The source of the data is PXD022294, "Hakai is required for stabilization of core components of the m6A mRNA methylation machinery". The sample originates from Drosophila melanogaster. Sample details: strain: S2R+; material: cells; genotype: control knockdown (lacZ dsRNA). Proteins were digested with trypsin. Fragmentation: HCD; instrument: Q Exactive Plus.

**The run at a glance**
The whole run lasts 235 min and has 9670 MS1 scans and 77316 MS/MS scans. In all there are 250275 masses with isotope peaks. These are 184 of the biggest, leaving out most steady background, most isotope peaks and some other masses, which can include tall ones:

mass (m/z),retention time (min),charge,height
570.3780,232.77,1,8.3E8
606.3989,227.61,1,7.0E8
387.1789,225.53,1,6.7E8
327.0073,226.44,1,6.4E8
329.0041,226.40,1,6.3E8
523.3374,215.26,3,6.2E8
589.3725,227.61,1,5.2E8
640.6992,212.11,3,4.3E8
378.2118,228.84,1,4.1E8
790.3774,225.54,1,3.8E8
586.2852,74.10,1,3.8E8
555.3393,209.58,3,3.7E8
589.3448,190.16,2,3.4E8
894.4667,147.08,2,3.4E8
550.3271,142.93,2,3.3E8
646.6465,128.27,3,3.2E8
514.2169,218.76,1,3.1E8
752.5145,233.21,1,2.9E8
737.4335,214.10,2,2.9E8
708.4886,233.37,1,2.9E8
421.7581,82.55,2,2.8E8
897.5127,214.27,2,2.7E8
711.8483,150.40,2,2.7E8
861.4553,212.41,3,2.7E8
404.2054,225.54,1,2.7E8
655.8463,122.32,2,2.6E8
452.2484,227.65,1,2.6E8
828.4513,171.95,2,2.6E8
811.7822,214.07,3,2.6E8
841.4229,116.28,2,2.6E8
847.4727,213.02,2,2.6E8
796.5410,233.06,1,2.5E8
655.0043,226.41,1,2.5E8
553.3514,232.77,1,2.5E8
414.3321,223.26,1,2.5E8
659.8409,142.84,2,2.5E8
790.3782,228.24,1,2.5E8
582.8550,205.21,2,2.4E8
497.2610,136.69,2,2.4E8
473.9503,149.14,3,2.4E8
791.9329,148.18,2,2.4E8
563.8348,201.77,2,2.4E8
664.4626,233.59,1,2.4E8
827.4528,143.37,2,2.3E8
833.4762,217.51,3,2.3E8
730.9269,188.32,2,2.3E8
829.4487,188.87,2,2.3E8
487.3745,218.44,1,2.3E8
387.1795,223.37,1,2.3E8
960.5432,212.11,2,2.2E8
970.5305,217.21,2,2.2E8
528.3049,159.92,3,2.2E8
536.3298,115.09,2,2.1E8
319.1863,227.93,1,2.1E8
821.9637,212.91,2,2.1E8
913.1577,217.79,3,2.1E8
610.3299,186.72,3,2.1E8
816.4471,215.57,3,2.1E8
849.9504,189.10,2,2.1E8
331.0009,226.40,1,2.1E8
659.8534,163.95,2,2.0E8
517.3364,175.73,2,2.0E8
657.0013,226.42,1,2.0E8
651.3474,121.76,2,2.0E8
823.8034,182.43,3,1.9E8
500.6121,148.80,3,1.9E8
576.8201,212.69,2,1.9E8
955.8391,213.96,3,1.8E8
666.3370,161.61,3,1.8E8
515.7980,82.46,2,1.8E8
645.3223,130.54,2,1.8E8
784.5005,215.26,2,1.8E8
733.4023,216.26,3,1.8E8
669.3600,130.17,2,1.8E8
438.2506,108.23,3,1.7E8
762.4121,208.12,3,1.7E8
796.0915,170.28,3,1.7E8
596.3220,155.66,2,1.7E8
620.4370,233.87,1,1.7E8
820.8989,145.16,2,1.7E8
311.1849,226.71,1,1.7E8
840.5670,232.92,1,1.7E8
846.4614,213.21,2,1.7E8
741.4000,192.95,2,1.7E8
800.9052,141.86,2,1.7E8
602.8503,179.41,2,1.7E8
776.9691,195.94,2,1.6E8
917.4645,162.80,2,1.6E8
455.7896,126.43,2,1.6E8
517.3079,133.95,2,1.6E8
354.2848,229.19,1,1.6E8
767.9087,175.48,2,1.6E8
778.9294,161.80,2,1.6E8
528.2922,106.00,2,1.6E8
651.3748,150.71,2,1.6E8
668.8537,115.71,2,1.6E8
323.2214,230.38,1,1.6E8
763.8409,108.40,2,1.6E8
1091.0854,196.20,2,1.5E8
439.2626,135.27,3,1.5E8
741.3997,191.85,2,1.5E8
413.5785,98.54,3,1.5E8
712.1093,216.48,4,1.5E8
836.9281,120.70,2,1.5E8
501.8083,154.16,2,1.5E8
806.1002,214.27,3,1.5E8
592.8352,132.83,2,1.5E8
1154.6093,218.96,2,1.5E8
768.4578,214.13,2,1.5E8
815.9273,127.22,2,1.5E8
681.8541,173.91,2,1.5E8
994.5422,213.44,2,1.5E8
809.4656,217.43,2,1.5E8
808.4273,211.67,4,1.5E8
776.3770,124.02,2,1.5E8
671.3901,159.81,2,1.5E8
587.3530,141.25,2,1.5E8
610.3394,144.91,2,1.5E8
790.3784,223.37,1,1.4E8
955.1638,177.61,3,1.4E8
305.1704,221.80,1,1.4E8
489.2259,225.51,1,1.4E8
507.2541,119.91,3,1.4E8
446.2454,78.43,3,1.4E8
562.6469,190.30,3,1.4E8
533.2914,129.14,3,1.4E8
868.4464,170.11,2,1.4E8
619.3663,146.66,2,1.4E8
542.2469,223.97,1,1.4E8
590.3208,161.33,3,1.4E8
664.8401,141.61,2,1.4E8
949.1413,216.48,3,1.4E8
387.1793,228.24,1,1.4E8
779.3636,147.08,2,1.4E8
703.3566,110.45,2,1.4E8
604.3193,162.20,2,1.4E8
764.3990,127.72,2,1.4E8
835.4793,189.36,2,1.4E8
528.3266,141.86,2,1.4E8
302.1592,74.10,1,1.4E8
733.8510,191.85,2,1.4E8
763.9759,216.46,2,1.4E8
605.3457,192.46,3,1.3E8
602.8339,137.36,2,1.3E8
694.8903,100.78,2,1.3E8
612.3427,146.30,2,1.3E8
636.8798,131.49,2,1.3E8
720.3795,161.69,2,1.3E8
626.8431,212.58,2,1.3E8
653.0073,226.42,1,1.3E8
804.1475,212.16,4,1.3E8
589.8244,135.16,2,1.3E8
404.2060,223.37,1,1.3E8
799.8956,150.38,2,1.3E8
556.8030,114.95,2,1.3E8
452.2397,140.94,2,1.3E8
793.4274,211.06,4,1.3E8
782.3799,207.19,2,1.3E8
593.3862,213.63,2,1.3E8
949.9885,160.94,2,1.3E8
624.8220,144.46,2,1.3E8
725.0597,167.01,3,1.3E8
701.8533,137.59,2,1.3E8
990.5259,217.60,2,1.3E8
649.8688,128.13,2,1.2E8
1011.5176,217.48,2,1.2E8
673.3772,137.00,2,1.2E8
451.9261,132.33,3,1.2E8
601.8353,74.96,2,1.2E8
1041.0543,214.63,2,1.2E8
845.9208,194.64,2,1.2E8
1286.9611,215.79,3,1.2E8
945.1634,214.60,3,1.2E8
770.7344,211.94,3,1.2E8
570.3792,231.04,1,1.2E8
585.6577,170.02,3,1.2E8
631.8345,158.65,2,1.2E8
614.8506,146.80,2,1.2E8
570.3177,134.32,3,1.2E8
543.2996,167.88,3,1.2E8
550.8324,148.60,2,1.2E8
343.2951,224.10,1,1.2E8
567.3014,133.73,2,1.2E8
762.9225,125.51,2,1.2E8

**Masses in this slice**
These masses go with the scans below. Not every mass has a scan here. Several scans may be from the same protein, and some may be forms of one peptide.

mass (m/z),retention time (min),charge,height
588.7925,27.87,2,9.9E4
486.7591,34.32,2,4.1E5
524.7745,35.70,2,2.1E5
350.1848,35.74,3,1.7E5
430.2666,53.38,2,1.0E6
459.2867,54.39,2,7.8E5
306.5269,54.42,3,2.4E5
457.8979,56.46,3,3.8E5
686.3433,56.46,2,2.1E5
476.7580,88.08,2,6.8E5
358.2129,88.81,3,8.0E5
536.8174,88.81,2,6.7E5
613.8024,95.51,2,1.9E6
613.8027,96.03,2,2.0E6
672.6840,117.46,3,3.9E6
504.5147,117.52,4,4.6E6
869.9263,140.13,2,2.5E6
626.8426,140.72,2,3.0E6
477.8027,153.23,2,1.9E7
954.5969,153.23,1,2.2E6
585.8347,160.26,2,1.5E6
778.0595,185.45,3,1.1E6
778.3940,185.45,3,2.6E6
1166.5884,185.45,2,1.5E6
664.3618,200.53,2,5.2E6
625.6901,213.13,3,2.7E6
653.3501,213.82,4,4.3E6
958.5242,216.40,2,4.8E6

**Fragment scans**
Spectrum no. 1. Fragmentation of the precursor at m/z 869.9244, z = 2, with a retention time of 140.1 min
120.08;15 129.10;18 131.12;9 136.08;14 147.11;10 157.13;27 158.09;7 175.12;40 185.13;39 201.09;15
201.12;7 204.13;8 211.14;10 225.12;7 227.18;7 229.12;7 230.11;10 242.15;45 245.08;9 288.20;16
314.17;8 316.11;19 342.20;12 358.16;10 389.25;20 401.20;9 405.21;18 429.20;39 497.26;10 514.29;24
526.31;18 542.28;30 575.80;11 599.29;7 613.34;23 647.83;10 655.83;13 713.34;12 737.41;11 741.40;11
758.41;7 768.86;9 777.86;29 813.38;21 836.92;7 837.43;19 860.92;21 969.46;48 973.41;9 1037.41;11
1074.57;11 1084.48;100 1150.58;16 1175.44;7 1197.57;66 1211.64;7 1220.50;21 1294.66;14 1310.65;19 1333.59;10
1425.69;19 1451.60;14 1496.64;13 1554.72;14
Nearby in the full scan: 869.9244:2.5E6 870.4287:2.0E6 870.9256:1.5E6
Identified fragments: 157.13 [a2]; 158.09 [y1-NH3]; 175.12 [y1]; 185.13 [b2]; 201.09 [int. AE]; 201.12 [int. DL-CO]; 227.18 [int. LL]; 229.12 [int. DL]; 245.08 [int. ED]; 288.20 [y2]; 314.17 [b3]; 316.11 [int. AED]; 342.20 [int. DLL]; 358.16 [int. EDL]; 389.25 [y3]; 401.20 [a4]; 429.20 [b4]; 514.29 [a5]; 526.31 [y4]; 542.28 [b5]; 599.29 [y9²⁺]; 613.34 [y5]; 655.83 [y10²⁺]; 713.34 [y11²⁺]; 741.40 [y6]; 768.86 [y12-H2O²⁺]; 777.86 [y12²⁺]; 813.38 [y13²⁺]; 860.92 [parent-H2O²⁺]; 969.46 [y7]; 1084.48 [y8]; 1197.57 [y9]; 1310.65 [y10]; 1425.69 [y11]; 1554.72 [y12]
Match: LAEDLLDC[Nethylmaleimide]QSHTLR, 0.99

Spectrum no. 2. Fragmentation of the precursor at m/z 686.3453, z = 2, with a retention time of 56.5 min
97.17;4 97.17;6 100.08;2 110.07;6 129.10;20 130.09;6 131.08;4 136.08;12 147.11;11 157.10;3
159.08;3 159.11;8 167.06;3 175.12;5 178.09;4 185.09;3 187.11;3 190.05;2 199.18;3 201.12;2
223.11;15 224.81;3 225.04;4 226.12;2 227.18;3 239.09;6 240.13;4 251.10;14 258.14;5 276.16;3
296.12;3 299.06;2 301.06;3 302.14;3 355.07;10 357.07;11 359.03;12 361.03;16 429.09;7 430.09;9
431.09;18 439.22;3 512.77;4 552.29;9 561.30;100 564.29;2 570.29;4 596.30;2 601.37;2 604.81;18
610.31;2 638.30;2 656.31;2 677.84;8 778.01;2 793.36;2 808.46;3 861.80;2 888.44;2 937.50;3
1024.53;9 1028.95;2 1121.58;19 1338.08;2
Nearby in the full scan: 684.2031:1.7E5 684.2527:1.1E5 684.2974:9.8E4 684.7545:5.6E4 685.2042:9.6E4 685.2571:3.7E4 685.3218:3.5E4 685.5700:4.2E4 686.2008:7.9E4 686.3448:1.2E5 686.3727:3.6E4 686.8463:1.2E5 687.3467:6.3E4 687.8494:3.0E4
Identified fragments: 129.10 [y1-H2O]; 130.09 [y1-NH3]; 136.08 [imm. Y]; 147.11 [y1]; 157.10 [int. SP-CO]; 185.09 [int. SP]; 223.11 [a2]; 251.10 [b2]; 258.14 [y2-H2O]; 276.16 [y2]; 439.22 [y3]; 512.77 [y8²⁺]; 552.29 [y9-H2O²⁺]; 561.30 [y9²⁺]; 570.29 [int. PSEQK]; 596.30 [y10-NH3²⁺]; 604.81 [y10²⁺]; 808.46 [y6]; 937.50 [y7]; 1024.53 [y8]; 1121.58 [y9]
Match: YSPSEQKLYEK, 0.99

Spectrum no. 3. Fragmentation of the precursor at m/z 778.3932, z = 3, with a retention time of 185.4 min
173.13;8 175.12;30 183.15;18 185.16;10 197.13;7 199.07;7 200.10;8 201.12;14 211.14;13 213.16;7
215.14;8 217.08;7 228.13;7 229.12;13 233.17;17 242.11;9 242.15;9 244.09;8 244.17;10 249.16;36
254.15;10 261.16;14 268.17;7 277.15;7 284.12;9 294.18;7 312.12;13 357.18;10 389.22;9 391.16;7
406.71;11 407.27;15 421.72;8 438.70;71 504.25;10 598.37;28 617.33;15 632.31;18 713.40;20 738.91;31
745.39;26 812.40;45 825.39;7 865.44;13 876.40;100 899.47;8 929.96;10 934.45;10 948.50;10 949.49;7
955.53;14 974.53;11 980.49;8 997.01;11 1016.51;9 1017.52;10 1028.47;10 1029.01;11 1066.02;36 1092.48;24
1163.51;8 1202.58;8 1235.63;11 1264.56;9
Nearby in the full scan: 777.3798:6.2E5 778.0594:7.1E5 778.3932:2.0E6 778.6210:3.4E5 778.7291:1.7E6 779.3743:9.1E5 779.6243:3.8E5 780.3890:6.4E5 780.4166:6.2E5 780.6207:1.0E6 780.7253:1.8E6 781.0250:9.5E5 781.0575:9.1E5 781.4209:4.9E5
Identified fragments: 175.12 [y1]; 233.17 [a2]; 261.16 [b2]; 357.18 [int. QDL]; 389.22 [b3]; 391.16 [int. FQD]; 406.71 [y7-CH4SO²⁺]; 438.70 [y7²⁺]; 504.25 [b4]; 617.33 [b5]; 632.31 [y5]; 745.39 [b6]; 812.40 [y7-CH4SO]; 876.40 [y7]; 955.53 [b8]; 1028.47 [y9-CH4SO]; 1092.48 [y9]; 1163.51 [y10]; 1264.56 [y11]
Match: LFQDLQPLLTASEPM[Oxidation]SNQQR with an M+1 precursor, 0.98

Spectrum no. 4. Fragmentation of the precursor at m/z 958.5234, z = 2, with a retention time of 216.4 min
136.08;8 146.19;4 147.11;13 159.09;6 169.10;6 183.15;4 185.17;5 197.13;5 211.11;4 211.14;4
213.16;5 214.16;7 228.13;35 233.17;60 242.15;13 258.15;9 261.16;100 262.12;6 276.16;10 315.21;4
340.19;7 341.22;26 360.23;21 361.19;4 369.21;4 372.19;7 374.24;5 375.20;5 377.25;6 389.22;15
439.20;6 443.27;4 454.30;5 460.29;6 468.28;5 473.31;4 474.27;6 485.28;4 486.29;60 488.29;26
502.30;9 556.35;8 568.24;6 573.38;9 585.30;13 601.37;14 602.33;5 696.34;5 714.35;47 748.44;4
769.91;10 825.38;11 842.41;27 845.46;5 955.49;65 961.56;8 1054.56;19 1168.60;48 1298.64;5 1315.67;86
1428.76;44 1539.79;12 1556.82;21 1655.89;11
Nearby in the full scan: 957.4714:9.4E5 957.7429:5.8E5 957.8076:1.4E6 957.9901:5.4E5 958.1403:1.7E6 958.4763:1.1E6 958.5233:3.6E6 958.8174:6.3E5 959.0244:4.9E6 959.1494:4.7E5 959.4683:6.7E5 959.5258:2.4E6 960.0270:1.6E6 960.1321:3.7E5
Identified fragments: 147.11 [y1]; 183.15 [int. PL-CO]; 185.17 [int. LV-CO]; 211.14 [int. PL]; 213.16 [int. LV]; 214.16 [int. QL-CO]; 228.13 [int. VQ]; 233.17 [a2]; 242.15 [int. QL]; 258.15 [y2-H2O]; 261.16 [b2]; 262.12 [int. FN]; 276.16 [y2]; 340.19 [int. PLE]; 341.22 [int. LVQ]; 360.23 [b3]; 361.19 [int. FNV]; 375.20 [int. LFN]; 389.22 [int. QLF]; 439.20 [int. C[Nethylmaleimide]PL]; 454.30 [int. LVQL]; 460.29 [a4]; 468.28 [y4-H2O]; 474.27 [int. LFNV]; 486.29 [y4]; 488.29 [b4]; 568.24 [int. C[Nethylmaleimide]PLE]; 573.38 [a5]; 601.37 [b5]; 696.34 [y5-H2O]; 714.35 [y5]; 748.44 [b6]; 769.91 [y12-H2O²⁺]; 825.38 [y6-NH3]; 842.41 [y6]; 845.46 [b7-NH3]; 955.49 [y7]; 961.56 [b8]; 1054.56 [y8]; 1168.60 [y9]; 1298.64 [y10-NH3]; 1315.67 [y10]; 1428.76 [y11]; 1539.79 [y12-NH3]; 1556.82 [y12]; 1655.89 [y13]
Match: FLVQLFNVLQC[Nethylmaleimide]PLEK, 0.99

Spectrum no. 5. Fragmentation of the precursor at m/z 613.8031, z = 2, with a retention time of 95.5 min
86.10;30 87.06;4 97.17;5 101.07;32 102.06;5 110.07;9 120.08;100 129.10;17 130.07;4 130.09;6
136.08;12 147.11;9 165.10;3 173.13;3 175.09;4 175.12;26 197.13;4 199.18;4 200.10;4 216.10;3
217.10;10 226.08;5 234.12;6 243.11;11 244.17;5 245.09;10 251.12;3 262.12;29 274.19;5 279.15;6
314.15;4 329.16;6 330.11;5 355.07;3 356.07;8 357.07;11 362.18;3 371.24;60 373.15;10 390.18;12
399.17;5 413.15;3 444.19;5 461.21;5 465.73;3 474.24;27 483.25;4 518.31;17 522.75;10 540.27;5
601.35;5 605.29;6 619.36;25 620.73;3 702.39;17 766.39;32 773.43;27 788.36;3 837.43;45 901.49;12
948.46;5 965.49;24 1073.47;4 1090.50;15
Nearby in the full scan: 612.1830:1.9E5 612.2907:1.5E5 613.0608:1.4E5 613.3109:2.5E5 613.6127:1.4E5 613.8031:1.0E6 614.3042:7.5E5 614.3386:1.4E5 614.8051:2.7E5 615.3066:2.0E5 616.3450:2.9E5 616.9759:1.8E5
Identified fragments: 87.06 [imm. N]; 101.07 [imm. Q]; 120.08 [imm. F]; 175.12 [y1]; 197.13 [int. PV]; 200.10 [int. QA]; 234.12 [a2]; 243.11 [int. NQ]; 245.09 [b2-NH3]; 262.12 [b2]; 274.19 [y2]; 314.15 [int. NQA]; 362.18 [a3]; 371.24 [y3]; 373.15 [b3-NH3]; 390.18 [b3]; 444.19 [b4-NH3]; 461.21 [b4]; 474.24 [y8-H2O²⁺]; 483.25 [y8²⁺]; 518.31 [y4]; 540.27 [y9²⁺]; 601.35 [y5-H2O]; 605.29 [parent-NH3²⁺]; 619.36 [y5]; 702.39 [y6-CH4SO]; 766.39 [y6]; 773.43 [y7-CH4SO]; 837.43 [y7]; 901.49 [y8-CH4SO]; 948.46 [y8-NH3]; 965.49 [y8]
Match: FNQAM[Oxidation]TFPVR, 0.99

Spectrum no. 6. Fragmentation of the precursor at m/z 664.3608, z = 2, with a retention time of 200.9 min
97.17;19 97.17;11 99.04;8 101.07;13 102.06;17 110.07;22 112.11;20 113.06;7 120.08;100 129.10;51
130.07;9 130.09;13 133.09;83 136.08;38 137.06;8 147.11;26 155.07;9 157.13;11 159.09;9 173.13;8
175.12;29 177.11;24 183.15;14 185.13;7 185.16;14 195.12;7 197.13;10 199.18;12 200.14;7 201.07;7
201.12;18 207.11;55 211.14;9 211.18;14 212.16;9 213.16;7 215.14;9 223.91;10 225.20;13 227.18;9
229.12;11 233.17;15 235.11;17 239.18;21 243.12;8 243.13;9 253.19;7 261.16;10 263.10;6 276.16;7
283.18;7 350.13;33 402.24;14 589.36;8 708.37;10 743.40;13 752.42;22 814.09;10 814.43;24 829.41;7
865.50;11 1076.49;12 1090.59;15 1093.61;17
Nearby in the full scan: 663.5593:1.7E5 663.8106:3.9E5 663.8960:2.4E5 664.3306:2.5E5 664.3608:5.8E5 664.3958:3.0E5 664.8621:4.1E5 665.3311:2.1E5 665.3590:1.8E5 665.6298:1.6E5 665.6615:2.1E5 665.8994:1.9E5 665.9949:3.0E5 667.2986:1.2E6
Identified fragments: 102.06 [imm. E]; 120.08 [imm. F]; 129.10 [y1-H2O]; 130.09 [y1-NH3]; 136.08 [imm. Y]; 147.11 [y1]; 207.11 [a2]; 235.11 [b2]; 276.16 [y2]; 350.13 [b3]; 589.36 [y5]; 752.42 [y6]; 865.50 [y7]; 1093.61 [y9]
Match: SFDLLYLTVEK, 0.99

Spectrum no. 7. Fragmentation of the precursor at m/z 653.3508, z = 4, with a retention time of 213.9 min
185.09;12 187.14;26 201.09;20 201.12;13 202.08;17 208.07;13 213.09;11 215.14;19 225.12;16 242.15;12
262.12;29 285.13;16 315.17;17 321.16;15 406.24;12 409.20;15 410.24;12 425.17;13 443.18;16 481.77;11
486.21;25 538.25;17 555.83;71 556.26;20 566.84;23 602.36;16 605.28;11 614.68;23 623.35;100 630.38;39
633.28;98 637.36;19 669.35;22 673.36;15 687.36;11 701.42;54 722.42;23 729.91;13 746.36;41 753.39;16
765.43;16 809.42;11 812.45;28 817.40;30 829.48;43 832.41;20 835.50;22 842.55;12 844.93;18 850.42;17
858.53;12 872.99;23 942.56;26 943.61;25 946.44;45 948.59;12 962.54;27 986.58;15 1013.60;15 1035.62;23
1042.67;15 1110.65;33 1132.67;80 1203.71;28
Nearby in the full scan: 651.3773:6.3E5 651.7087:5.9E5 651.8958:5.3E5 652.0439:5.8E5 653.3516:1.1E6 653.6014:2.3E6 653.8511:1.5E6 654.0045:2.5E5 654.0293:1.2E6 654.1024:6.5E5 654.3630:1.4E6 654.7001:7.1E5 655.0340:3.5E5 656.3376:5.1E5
Identified fragments: 285.13 [b2]; 315.17 [int. SNI]; 409.20 [b7²⁺]; 486.21 [b4]; 538.25 [b9-H2O²⁺]; 566.84 [y10²⁺]; 602.36 [y11²⁺]; 605.28 [a5]; 623.35 [y5]; 633.28 [b5]; 722.42 [y6]; 746.36 [b6]; 817.40 [b7]; 835.50 [y7]; 946.44 [b8]; 948.59 [y8]; 1035.62 [y9]; 1132.67 [y10]; 1203.71 [y11]
Match: HFSNFLAEFSNIAPSLIVPHLEK, 0.99

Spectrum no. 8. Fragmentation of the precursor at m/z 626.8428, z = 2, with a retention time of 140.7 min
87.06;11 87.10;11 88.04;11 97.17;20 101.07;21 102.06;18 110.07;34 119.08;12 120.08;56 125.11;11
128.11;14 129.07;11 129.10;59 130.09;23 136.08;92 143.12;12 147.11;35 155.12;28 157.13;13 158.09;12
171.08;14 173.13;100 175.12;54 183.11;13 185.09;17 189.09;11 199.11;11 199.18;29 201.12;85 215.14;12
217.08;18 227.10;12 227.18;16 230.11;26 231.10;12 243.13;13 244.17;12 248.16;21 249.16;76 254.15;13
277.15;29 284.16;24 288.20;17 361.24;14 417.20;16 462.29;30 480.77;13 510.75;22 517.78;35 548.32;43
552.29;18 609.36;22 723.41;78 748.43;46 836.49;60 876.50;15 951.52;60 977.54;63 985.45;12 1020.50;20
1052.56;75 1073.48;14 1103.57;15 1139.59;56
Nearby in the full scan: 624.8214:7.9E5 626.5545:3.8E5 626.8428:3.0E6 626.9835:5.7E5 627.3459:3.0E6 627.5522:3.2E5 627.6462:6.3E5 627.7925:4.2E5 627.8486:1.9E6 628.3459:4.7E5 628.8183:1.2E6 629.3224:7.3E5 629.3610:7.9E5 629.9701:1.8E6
Identified fragments: 87.06 [imm. N]; 88.04 [imm. D]; 120.08 [imm. F]; 129.10 [y1-H2O]; 130.09 [y1-NH3]; 147.11 [y1]; 171.08 [int. ST-H2O]; 173.13 [a2]; 183.11 [b2-H2O]; 189.09 [int. ST]; 201.12 [b2]; 215.14 [int. TL]; 217.08 [int. TD]; 248.16 [y2]; 284.16 [b3-H2O]; 361.24 [y3]; 417.20 [b4]; 462.29 [y4]; 517.78 [y9-H2O²⁺]; 609.36 [y5]; 723.41 [y6]; 836.49 [y7]; 951.52 [y8]; 1052.56 [y9]; 1139.59 [y10]
Match: LSTDINFTLTK, 0.99

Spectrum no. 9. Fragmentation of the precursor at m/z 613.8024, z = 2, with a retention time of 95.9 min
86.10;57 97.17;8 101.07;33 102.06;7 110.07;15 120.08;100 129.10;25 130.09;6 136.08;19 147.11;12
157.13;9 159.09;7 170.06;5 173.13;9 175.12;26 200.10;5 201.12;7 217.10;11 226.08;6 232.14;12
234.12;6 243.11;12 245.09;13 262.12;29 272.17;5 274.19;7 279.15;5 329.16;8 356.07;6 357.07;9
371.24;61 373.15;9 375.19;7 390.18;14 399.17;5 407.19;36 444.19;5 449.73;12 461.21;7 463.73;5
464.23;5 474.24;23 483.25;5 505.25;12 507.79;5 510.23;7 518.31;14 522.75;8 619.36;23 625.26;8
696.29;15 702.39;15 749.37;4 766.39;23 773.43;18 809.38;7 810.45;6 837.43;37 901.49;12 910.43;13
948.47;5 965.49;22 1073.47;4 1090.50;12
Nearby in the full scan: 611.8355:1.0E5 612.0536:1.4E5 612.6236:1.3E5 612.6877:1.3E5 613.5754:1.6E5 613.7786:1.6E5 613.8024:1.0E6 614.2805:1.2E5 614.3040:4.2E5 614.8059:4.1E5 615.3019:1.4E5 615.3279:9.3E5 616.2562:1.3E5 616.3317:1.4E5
Same precursor as scan 5 and at about the same time. The peaks in common include that scan's y2, y3, y4, y5, y6, y7, y8 and y8²⁺.
Identified fragments: 101.07 [imm. Q]; 120.08 [imm. F]; 175.12 [y1]; 200.10 [int. QA]; 234.12 [a2]; 243.11 [int. NQ]; 245.09 [b2-NH3]; 262.12 [b2]; 274.19 [y2]; 371.24 [y3]; 373.15 [b3-NH3]; 375.19 [y6-NH3²⁺]; 390.18 [b3]; 444.19 [b4-NH3]; 461.21 [b4]; 474.24 [y8-H2O²⁺]; 483.25 [y8²⁺]; 518.31 [y4]; 619.36 [y5]; 702.39 [y6-CH4SO]; 749.37 [y6-NH3]; 766.39 [y6]; 773.43 [y7-CH4SO]; 837.43 [y7]; 901.49 [y8-CH4SO]; 948.47 [y8-NH3]; 965.49 [y8]
Match: FNQAM[Oxidation]TFPVR, 0.99

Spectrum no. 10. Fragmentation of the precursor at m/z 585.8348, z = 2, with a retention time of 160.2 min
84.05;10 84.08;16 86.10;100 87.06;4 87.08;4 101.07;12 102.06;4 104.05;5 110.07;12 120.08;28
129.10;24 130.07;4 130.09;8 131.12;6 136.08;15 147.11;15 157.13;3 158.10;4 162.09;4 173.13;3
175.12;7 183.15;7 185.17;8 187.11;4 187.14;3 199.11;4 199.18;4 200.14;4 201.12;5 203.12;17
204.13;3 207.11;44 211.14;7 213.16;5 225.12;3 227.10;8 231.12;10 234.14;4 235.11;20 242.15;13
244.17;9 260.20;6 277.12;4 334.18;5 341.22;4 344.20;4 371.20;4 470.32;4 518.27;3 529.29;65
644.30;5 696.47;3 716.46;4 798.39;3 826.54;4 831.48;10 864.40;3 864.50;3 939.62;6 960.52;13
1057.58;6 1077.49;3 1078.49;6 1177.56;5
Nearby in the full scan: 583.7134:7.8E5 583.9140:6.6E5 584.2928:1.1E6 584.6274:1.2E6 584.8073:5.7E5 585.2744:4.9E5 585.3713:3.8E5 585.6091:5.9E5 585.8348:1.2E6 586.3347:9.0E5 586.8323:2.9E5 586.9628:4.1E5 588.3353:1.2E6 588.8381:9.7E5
Identified fragments: 84.05 [imm. E-H2O]; 84.08 [imm. K-NH3]; 86.10 [imm. L/I]; 102.06 [imm. E]; 129.10 [y1-H2O]; 130.09 [y1-NH3]; 147.11 [y1]; 183.15 [a2]; 211.14 [b2]; 260.20 [y2]; 529.29 [y9²⁺]; 716.46 [y6]; 798.39 [b7]; 831.48 [y7]; 960.52 [y8]; 1057.58 [y9]
Match: LPEDLTEIIK, 0.99
Likely co-fragmented peptide: SFVLQVDVDTEFHSK, charge 3, m/z 584.29; its peaks: 234.14 [y2]; 235.11 [b2]; 334.18 [b3]; 371.20 [y3]; 518.27 [y4]; 1077.49 [y9]

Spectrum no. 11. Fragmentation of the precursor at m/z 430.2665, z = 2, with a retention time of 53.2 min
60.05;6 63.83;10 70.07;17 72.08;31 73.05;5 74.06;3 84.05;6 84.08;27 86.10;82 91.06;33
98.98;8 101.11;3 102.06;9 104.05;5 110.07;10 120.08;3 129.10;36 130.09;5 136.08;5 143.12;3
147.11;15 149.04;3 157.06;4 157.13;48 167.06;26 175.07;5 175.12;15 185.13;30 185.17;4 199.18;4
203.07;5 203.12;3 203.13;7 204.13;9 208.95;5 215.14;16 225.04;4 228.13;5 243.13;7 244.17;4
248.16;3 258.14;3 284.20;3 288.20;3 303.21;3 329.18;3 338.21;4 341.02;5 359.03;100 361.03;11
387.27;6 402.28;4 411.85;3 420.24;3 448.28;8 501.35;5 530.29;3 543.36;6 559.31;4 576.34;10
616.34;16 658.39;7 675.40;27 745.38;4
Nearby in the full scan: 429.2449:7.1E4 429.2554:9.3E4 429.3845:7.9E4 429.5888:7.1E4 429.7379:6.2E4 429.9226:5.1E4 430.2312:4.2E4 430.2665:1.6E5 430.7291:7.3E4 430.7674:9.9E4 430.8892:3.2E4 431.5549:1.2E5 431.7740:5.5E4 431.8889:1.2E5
Identified fragments: 72.08 [imm. V]; 74.06 [imm. T]; 84.05 [imm. Q-NH3]; 84.08 [imm. K-NH3]; 86.10 [imm. L/I]; 101.11 [imm. K]; 129.10 [y1-H2O]; 130.09 [y1-NH3]; 147.11 [y1]; 157.13 [a2]; 185.13 [b2]; 248.16 [y2]; 284.20 [b3]; 329.18 [int. VQT]; 338.21 [y6²⁺]; 448.28 [y4]; 559.31 [y5-NH3]; 576.34 [y5]; 675.40 [y6]
Match: ALVQTVTK, 0.98

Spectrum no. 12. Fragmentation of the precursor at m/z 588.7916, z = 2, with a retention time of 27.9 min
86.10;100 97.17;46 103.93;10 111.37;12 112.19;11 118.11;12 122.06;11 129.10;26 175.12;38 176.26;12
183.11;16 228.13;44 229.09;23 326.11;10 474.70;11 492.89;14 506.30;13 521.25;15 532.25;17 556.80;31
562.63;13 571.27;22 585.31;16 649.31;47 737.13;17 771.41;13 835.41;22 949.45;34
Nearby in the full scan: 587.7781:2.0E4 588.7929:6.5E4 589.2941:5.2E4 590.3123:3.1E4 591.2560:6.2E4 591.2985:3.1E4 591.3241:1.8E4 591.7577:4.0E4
Identified fragments: 86.10 [imm. L/I]; 175.12 [y1]; 228.13 [b2]; 229.09 [int. NN]; 521.25 [y4]; 532.25 [y9²⁺]; 556.80 [parent-CH4SO²⁺]; 585.31 [y5-CH4SO]; 649.31 [y5]; 771.41 [y7-CH4SO]; 835.41 [y7]; 949.45 [y8]
Match: INNSVQQAM[Oxidation]R, 0.99

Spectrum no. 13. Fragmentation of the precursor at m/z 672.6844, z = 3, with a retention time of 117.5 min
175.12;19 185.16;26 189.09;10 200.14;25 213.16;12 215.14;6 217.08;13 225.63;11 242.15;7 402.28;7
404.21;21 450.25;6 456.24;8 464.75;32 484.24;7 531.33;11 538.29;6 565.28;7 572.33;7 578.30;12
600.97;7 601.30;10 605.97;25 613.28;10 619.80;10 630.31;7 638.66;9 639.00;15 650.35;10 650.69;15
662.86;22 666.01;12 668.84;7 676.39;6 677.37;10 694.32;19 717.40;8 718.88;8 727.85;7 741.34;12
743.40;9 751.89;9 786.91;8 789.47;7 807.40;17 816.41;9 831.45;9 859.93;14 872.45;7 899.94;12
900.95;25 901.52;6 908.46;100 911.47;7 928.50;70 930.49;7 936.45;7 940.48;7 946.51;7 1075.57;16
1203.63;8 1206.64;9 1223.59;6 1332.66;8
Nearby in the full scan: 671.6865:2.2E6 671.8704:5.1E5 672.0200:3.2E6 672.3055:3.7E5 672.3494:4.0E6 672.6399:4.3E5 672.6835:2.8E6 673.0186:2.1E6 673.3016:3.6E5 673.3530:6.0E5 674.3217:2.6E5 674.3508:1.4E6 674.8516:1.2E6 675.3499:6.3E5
Identified fragments: 175.12 [y1]; 189.09 [int. SE-CO]; 200.14 [b2]; 217.08 [int. SE]; 402.28 [y3]; 456.24 [y7-NH3²⁺]; 464.75 [y7²⁺]; 484.24 [int. PSEGL]; 531.33 [y4]; 538.29 [y8²⁺]; 605.97 [y15³⁺]; 613.28 [int. PSEGLE]; 717.40 [y5]; 751.89 [y12²⁺]; 807.40 [y13-H2O²⁺]; 816.41 [y13²⁺]; 831.45 [y6]; 859.93 [y14²⁺]; 899.94 [y15-NH3²⁺]; 908.46 [y15²⁺]; 911.47 [y7-NH3]; 928.50 [y7]; 940.48 [b9]; 1075.57 [y8]; 1203.63 [y9]; 1332.66 [y10]
Match: AKPSEGLEQFPNWEVKR with an M+1 precursor, 0.99

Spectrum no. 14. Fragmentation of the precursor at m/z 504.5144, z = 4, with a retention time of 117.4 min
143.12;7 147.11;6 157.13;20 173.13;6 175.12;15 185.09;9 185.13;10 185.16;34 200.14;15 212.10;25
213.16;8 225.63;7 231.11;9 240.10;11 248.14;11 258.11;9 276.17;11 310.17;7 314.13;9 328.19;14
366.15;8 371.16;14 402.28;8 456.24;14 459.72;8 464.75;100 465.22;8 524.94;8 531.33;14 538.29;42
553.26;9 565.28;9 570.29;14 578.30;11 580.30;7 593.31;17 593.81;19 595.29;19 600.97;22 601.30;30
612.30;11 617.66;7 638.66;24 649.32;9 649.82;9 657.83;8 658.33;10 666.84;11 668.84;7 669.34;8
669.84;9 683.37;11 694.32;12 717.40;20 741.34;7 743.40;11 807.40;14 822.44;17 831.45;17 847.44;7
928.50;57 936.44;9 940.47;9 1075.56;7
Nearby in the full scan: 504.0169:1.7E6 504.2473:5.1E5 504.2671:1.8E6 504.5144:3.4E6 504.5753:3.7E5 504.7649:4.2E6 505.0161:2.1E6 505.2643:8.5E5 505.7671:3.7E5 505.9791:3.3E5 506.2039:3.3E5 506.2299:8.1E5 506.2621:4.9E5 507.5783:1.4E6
Identified fragments: 175.12 [y1]; 185.09 [int. PS]; 200.14 [b2]; 212.10 [int. PN]; 240.10 [int. EQ-H2O]; 258.11 [int. EQ]; 310.17 [y7³⁺]; 314.13 [int. PSE]; 371.16 [int. PSEG]; 402.28 [y3]; 456.24 [y7-NH3²⁺]; 464.75 [y7²⁺]; 531.33 [y4]; 538.29 [y8²⁺]; 553.26 [b6-NH3]; 570.29 [b6]; 593.31 [y9-H2O²⁺]; 593.81 [y9-NH3²⁺]; 649.82 [b12²⁺]; 657.83 [y10-H2O²⁺]; 658.33 [y10-H2O²⁺+i]; 666.84 [y10²⁺]; 683.37 [b7]; 717.40 [y5]; 807.40 [y13-H2O²⁺]; 831.45 [y6]; 928.50 [y7]; 940.47 [b9]; 1075.56 [y8]
Match: AKPSEGLEQFPNWEVKR, 0.99

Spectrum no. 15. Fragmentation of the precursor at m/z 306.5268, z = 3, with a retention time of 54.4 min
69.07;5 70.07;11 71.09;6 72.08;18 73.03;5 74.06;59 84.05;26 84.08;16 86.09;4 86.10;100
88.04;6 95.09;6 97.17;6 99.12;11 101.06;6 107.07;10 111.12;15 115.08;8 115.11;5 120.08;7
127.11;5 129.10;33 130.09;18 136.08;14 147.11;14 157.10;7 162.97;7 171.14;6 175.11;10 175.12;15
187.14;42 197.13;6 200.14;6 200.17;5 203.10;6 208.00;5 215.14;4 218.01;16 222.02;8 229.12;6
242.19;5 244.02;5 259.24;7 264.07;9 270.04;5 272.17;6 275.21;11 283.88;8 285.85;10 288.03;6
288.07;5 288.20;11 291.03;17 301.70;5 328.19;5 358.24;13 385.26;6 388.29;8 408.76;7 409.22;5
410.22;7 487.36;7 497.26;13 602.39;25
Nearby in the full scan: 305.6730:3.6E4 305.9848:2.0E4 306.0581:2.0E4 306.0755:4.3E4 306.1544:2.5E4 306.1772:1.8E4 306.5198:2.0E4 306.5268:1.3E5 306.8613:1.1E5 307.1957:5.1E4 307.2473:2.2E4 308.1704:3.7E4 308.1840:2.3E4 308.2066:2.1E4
Identified fragments: 72.08 [imm. V]; 74.06 [y1²⁺]; 84.08 [imm. K-NH3]; 86.10 [imm. L/I]; 88.04 [imm. D]; 129.10 [y1-H2O]; 130.09 [y1-NH3]; 147.11 [y1]; 175.11 [a2]; 203.10 [b2]; 275.21 [y2]; 301.70 [y5²⁺]; 328.19 [int. IDV]; 358.24 [y6²⁺]; 388.29 [y3]; 408.76 [y7²⁺]; 487.36 [y4]; 602.39 [y5]
Match: TTIDVIKK, 0.99

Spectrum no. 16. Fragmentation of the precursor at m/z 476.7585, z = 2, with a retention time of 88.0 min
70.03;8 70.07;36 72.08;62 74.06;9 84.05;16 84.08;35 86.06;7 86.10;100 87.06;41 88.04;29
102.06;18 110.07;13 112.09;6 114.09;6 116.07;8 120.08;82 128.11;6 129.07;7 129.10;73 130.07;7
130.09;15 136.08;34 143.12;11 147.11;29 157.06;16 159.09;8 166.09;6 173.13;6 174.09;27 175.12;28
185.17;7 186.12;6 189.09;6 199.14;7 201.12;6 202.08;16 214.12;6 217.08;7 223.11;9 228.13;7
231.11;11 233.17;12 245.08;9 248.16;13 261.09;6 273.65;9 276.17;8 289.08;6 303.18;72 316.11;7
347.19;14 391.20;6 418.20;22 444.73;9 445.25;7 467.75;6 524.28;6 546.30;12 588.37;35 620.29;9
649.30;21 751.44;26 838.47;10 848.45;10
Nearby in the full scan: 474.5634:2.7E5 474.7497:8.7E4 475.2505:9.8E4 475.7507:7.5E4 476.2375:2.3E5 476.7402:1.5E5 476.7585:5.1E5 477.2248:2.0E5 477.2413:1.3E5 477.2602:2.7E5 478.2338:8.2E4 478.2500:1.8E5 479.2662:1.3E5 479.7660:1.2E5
Identified fragments: 74.06 [imm. T]; 84.08 [imm. K-NH3]; 86.10 [imm. L/I]; 87.06 [a1]; 129.10 [y1-H2O]; 130.09 [y1-NH3]; 136.08 [imm. Y]; 147.11 [y1]; 174.09 [a2]; 202.08 [b2]; 248.16 [y2]; 391.20 [int. YLN]; 467.75 [parent-H2O²⁺]; 588.37 [y5]; 751.44 [y6]; 838.47 [y7]
Match: NSYLNLTK, 0.99

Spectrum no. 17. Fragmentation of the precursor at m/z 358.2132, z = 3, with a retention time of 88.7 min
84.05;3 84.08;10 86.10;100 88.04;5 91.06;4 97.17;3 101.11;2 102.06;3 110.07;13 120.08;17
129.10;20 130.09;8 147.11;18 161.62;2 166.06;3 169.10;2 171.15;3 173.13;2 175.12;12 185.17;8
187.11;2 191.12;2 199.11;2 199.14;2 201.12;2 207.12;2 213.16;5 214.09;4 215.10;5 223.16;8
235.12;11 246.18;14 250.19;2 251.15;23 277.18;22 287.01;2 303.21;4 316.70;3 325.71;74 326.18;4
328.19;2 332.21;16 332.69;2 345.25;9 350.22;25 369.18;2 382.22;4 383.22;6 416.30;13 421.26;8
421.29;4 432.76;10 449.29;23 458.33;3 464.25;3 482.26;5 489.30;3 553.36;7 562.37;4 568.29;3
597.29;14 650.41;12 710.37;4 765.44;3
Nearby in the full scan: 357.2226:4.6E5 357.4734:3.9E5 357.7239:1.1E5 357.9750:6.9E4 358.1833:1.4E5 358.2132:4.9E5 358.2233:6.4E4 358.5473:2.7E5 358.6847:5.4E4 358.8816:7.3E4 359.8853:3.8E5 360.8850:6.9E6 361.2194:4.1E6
Identified fragments: 84.05 [imm. E-H2O]; 84.08 [imm. K-NH3]; 86.10 [imm. L/I]; 88.04 [imm. D]; 101.11 [imm. K]; 102.06 [a1]; 129.10 [y1-H2O]; 130.09 [y1-NH3]; 147.11 [y1]; 173.13 [y3²⁺]; 246.18 [y2]; 328.19 [int. DLV]; 345.25 [y3]; 369.18 [b3-H2O]; 458.33 [y4]; 482.26 [b4-H2O]; 597.29 [b5-H2O]; 710.37 [b6-H2O]
Match: EEKLDLVVK, 0.99
Likely co-fragmented peptide: HLVVIVDPHIKR, charge 4, m/z 357.22; its peaks: 175.12 [y1]; 251.15 [b2]; 303.21 [y2]; 350.22 [b3]; 416.30 [y3]; 449.29 [b4]; 553.36 [y4]; 562.37 [b5]; 650.41 [y5]; 765.44 [y6]

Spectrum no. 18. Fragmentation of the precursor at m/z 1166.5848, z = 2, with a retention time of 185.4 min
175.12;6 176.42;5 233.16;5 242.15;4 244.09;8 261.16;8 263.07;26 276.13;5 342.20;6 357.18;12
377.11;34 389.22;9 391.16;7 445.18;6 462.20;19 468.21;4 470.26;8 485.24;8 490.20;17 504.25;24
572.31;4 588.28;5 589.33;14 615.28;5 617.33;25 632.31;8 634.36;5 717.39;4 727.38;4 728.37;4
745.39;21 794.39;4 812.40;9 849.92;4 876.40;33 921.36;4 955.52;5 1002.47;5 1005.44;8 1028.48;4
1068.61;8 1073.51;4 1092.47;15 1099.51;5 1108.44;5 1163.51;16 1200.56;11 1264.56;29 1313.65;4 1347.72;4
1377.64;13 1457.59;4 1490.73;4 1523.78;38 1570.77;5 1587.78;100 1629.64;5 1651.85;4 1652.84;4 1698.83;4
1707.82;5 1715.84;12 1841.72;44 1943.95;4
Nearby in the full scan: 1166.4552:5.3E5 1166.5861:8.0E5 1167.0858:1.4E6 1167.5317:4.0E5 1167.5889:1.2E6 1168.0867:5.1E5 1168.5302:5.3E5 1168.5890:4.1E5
Identified fragments: 175.12 [y1]; 233.16 [a2]; 242.15 [int. LQ]; 244.09 [int. QD]; 261.16 [b2]; 276.13 [int. FQ]; 357.18 [int. QDL]; 389.22 [b3]; 391.16 [int. FQD]; 485.24 [int. QDLQ]; 504.25 [b4]; 589.33 [a5]; 617.33 [b5]; 632.31 [y5]; 717.39 [a6]; 727.38 [b6-H2O]; 728.37 [b6-NH3]; 745.39 [b6]; 794.39 [y14²⁺]; 812.40 [y7-CH4SO]; 876.40 [y7]; 955.52 [b8]; 1005.44 [y8]; 1028.48 [y9-CH4SO]; 1068.61 [b9]; 1092.47 [y9]; 1099.51 [y10-CH4SO]; 1163.51 [y10]; 1200.56 [y11-CH4SO]; 1264.56 [y11]; 1313.65 [y12-CH4SO]; 1377.64 [y12]; 1490.73 [y13]; 1523.78 [y14-CH4SO]; 1570.77 [y14-NH3]; 1587.78 [y14]; 1651.85 [y15-CH4SO]; 1652.84 [y15-CH4SO+i]; 1698.83 [y15-NH3]; 1715.84 [y15]; 1943.95 [y17]
Match: LFQDLQPLLTASEPM[Oxidation]SNQQR, 0.99

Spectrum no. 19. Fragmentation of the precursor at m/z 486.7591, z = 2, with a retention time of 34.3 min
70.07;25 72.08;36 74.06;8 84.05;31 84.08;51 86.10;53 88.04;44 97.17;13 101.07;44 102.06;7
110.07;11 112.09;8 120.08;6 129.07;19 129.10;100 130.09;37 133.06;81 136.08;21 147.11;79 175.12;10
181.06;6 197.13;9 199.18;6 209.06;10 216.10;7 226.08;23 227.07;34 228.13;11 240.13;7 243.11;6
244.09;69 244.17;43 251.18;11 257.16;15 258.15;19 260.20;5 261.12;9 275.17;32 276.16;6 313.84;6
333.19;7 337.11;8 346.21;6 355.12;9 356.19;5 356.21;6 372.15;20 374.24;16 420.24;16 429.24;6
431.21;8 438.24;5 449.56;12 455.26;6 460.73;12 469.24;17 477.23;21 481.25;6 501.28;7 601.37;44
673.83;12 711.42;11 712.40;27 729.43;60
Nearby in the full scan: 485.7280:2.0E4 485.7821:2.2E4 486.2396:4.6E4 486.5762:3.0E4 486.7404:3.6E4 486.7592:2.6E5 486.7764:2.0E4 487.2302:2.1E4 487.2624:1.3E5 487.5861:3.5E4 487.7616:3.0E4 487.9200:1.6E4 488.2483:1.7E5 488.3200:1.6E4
Identified fragments: 72.08 [imm. V]; 84.05 [imm. Q-NH3]; 84.08 [imm. K-NH3]; 86.10 [imm. L/I]; 88.04 [a1]; 101.07 [imm. Q]; 129.10 [y1-H2O]; 130.09 [y1-NH3]; 147.11 [y1]; 216.10 [a2]; 226.08 [b2-H2O]; 227.07 [b2-NH3]; 228.13 [int. LN]; 244.09 [b2]; 257.16 [y2-H2O]; 258.15 [y2-NH3]; 275.17 [y2]; 355.12 [b3-NH3]; 356.19 [int. QLN]; 372.15 [b3]; 374.24 [y3]; 429.24 [y7²⁺]; 455.26 [int. QLNV]; 601.37 [y5]; 712.40 [y6-NH3]; 729.43 [y6]
Match: DQQLNVQK, 0.99

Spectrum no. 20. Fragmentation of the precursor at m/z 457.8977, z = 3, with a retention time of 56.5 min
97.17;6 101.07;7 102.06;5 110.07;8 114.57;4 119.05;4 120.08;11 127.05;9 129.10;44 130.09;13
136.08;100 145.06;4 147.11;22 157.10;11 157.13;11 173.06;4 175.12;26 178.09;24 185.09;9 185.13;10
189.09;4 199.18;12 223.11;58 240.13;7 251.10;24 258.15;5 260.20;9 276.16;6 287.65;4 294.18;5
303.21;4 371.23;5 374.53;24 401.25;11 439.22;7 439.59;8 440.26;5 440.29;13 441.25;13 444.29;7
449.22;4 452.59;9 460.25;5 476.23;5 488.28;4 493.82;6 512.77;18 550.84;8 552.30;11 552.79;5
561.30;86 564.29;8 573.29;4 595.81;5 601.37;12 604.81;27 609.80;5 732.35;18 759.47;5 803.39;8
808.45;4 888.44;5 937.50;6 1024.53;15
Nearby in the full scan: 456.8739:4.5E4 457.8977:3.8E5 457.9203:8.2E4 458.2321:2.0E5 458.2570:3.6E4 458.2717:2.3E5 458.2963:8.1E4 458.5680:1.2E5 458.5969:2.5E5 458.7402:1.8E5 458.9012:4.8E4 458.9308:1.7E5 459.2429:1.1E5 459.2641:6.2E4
Same neutral mass as scan 2, at another charge and at about the same time. The peaks in common include scan 2's y2, y3, y6, y7, y8, y8²⁺, y9²⁺ and y10²⁺.
Identified fragments: 101.07 [imm. Q]; 102.06 [imm. E]; 129.10 [y1-H2O]; 130.09 [y1-NH3]; 136.08 [imm. Y]; 147.11 [y1]; 157.10 [int. SP-CO]; 185.09 [int. SP]; 223.11 [a2]; 251.10 [b2]; 258.15 [y2-H2O]; 276.16 [y2]; 374.53 [y9³⁺]; 439.22 [y3]; 460.25 [y7-H2O²⁺]; 512.77 [y8²⁺]; 552.79 [y9-NH3²⁺]; 561.30 [y9²⁺]; 595.81 [y10-H2O²⁺]; 604.81 [y10²⁺]; 808.45 [y6]; 937.50 [y7]; 1024.53 [y8]
Match: YSPSEQKLYEK, 0.99

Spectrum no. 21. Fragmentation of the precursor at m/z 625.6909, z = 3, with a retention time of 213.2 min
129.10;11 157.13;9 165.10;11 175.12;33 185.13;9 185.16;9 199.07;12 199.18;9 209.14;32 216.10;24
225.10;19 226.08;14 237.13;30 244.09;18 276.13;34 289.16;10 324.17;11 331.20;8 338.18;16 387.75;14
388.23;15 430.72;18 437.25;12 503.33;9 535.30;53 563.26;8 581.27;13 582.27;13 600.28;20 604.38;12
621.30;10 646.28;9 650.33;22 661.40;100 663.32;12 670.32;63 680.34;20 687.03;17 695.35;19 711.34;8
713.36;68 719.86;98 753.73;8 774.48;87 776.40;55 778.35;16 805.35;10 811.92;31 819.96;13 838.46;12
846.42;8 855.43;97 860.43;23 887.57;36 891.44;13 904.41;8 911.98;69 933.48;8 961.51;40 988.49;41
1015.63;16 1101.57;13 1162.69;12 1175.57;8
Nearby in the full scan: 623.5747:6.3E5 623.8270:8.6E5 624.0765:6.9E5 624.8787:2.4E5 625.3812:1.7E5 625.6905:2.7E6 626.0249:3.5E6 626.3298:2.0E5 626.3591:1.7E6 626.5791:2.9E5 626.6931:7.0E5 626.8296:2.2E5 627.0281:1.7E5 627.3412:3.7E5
Identified fragments: 175.12 [y1]; 209.14 [a2]; 237.13 [b2]; 331.20 [y6²⁺]; 387.75 [y7²⁺]; 430.72 [b7²⁺]; 503.33 [y4]; 582.27 [b5-H2O]; 600.28 [b5]; 604.38 [y5]; 661.40 [y6]; 695.35 [b6-H2O]; 713.36 [b6]; 774.48 [y7]; 819.96 [y14²⁺]; 860.43 [b7]; 887.57 [y8]; 988.49 [b8]; 1015.63 [y9]; 1101.57 [b9]; 1162.69 [y10]
Match: HVFDTIFQILGTSIKR, 0.90

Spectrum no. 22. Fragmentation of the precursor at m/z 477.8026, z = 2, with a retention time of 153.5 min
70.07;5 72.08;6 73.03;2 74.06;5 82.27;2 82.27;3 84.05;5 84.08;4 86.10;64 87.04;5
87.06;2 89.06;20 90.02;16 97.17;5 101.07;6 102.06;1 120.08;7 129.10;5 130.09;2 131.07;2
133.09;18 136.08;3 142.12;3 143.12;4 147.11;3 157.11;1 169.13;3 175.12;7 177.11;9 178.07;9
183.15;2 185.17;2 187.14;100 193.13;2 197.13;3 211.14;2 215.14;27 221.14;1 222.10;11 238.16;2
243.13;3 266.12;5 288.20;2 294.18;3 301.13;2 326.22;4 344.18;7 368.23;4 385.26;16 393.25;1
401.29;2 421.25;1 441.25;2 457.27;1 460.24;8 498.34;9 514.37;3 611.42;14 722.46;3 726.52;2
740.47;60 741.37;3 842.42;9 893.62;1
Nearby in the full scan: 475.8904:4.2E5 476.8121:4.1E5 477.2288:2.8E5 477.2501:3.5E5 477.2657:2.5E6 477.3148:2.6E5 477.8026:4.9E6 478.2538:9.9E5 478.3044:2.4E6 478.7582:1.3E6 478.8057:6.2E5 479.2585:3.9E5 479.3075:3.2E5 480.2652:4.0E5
Identified fragments: 70.07 [imm. P]; 74.06 [a1]; 84.05 [imm. E-H2O]; 86.10 [imm. L/I]; 102.06 [imm. E]; 157.11 [y1-H2O]; 175.12 [y1]; 183.15 [int. LP-CO]; 187.14 [a2]; 197.13 [b2-H2O]; 211.14 [int. LP]; 215.14 [b2]; 243.13 [int. IE]; 288.20 [y2]; 344.18 [b3]; 368.23 [y3-NH3]; 385.26 [y3]; 457.27 [b4]; 498.34 [y4]; 611.42 [y5]; 722.46 [y6-H2O]; 740.47 [y6]
Match: TIELLPLR, 0.99

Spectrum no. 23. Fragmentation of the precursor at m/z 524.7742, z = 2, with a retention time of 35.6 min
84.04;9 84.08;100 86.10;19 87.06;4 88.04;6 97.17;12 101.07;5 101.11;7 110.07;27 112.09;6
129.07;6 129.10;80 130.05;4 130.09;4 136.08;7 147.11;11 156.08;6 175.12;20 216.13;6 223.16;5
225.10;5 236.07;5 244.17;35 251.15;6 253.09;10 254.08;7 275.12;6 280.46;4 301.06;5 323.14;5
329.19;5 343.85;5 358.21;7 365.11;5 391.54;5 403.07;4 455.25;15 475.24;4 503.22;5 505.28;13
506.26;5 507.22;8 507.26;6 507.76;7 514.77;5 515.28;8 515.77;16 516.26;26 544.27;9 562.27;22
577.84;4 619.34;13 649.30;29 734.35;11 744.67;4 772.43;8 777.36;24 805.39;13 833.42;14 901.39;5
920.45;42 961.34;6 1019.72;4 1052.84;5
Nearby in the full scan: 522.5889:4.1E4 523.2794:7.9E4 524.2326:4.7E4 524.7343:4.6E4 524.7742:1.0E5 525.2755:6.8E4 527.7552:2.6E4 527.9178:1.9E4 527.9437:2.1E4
Identified fragments: 84.08 [imm. K-NH3]; 87.06 [imm. N]; 88.04 [imm. D]; 101.11 [a1]; 129.10 [y1-H2O]; 130.09 [y1-NH3]; 147.11 [y1]; 216.13 [b2]; 244.17 [y2]; 358.21 [y3]; 505.28 [y4]; 515.77 [parent-H2O²⁺]; 516.26 [parent-NH3²⁺]; 544.27 [b5]; 734.35 [y6]; 805.39 [b7]; 833.42 [y7]; 920.45 [y8]
Match: KSVNDFNPK, 0.99

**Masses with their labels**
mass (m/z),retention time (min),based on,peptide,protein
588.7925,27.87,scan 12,INNSVQQAM[Oxidation]R,Cap-D2
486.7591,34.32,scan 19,DQQLNVQK,Cap-D2
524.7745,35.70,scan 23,KSVNDFNPK,Nipped-B
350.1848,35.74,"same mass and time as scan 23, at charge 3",KSVNDFNPK,Nipped-B
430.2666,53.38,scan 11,ALVQTVTK,Nipped-B
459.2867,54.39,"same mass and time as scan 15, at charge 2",TTIDVIKK,Nipped-B
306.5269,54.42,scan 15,TTIDVIKK,Nipped-B
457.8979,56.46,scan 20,YSPSEQKLYEK,Nipped-B
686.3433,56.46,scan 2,YSPSEQKLYEK,Nipped-B
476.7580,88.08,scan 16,NSYLNLTK,Cap-D2
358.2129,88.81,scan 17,EEKLDLVVK,Nipped-B
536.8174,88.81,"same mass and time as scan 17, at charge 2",EEKLDLVVK,Nipped-B
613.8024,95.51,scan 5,FNQAM[Oxidation]TFPVR,Cap-D2
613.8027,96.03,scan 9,FNQAM[Oxidation]TFPVR,Cap-D2
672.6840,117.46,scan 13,AKPSEGLEQFPNWEVKR with an M+1 precursor,Cap-D2
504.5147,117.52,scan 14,AKPSEGLEQFPNWEVKR,Cap-D2
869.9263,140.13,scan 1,LAEDLLDC[Nethylmaleimide]QSHTLR,Cap-D2
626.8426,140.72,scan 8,LSTDINFTLTK,Nipped-B
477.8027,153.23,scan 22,TIELLPLR,Cap-D2
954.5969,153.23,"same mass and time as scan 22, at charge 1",TIELLPLR,Cap-D2
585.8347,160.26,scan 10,LPEDLTEIIK,Nipped-B
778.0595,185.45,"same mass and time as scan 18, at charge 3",LFQDLQPLLTASEPM[Oxidation]SNQQR,Cap-D2
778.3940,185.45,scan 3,LFQDLQPLLTASEPM[Oxidation]SNQQR with an M+1 precursor,Cap-D2
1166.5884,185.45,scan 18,LFQDLQPLLTASEPM[Oxidation]SNQQR,Cap-D2
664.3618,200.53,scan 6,SFDLLYLTVEK,Cap-D2
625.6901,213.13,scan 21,HVFDTIFQILGTSIKR,Cap-D2
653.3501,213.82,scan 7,HFSNFLAEFSNIAPSLIVPHLEK,Cap-D2
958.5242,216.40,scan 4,FLVQLFNVLQC[Nethylmaleimide]PLEK,Cap-D2

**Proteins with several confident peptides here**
- Scans 1, 3, 4, 5, 6, 7, 9, 12, 13, 14, 16, 18, 19, 21 and 22: 12 peptides of Condensin complex subunit 1 (Cap-D2, Q9VAJ1). These scans cover residues 83-121, 134-151, 154-170, 173-187, 209-216, 221-246 and 301-337 of its 1380 residues.
- Scans 2, 8, 10, 11, 15, 17, 20 and 23: 7 peptides of Nipped-B protein (Nipped-B, Q7PLI2). These scans cover residues 1781-1788, 1870-1879, 1911-1921, 1926-1942 and 1949-1968 of its 2077 residues.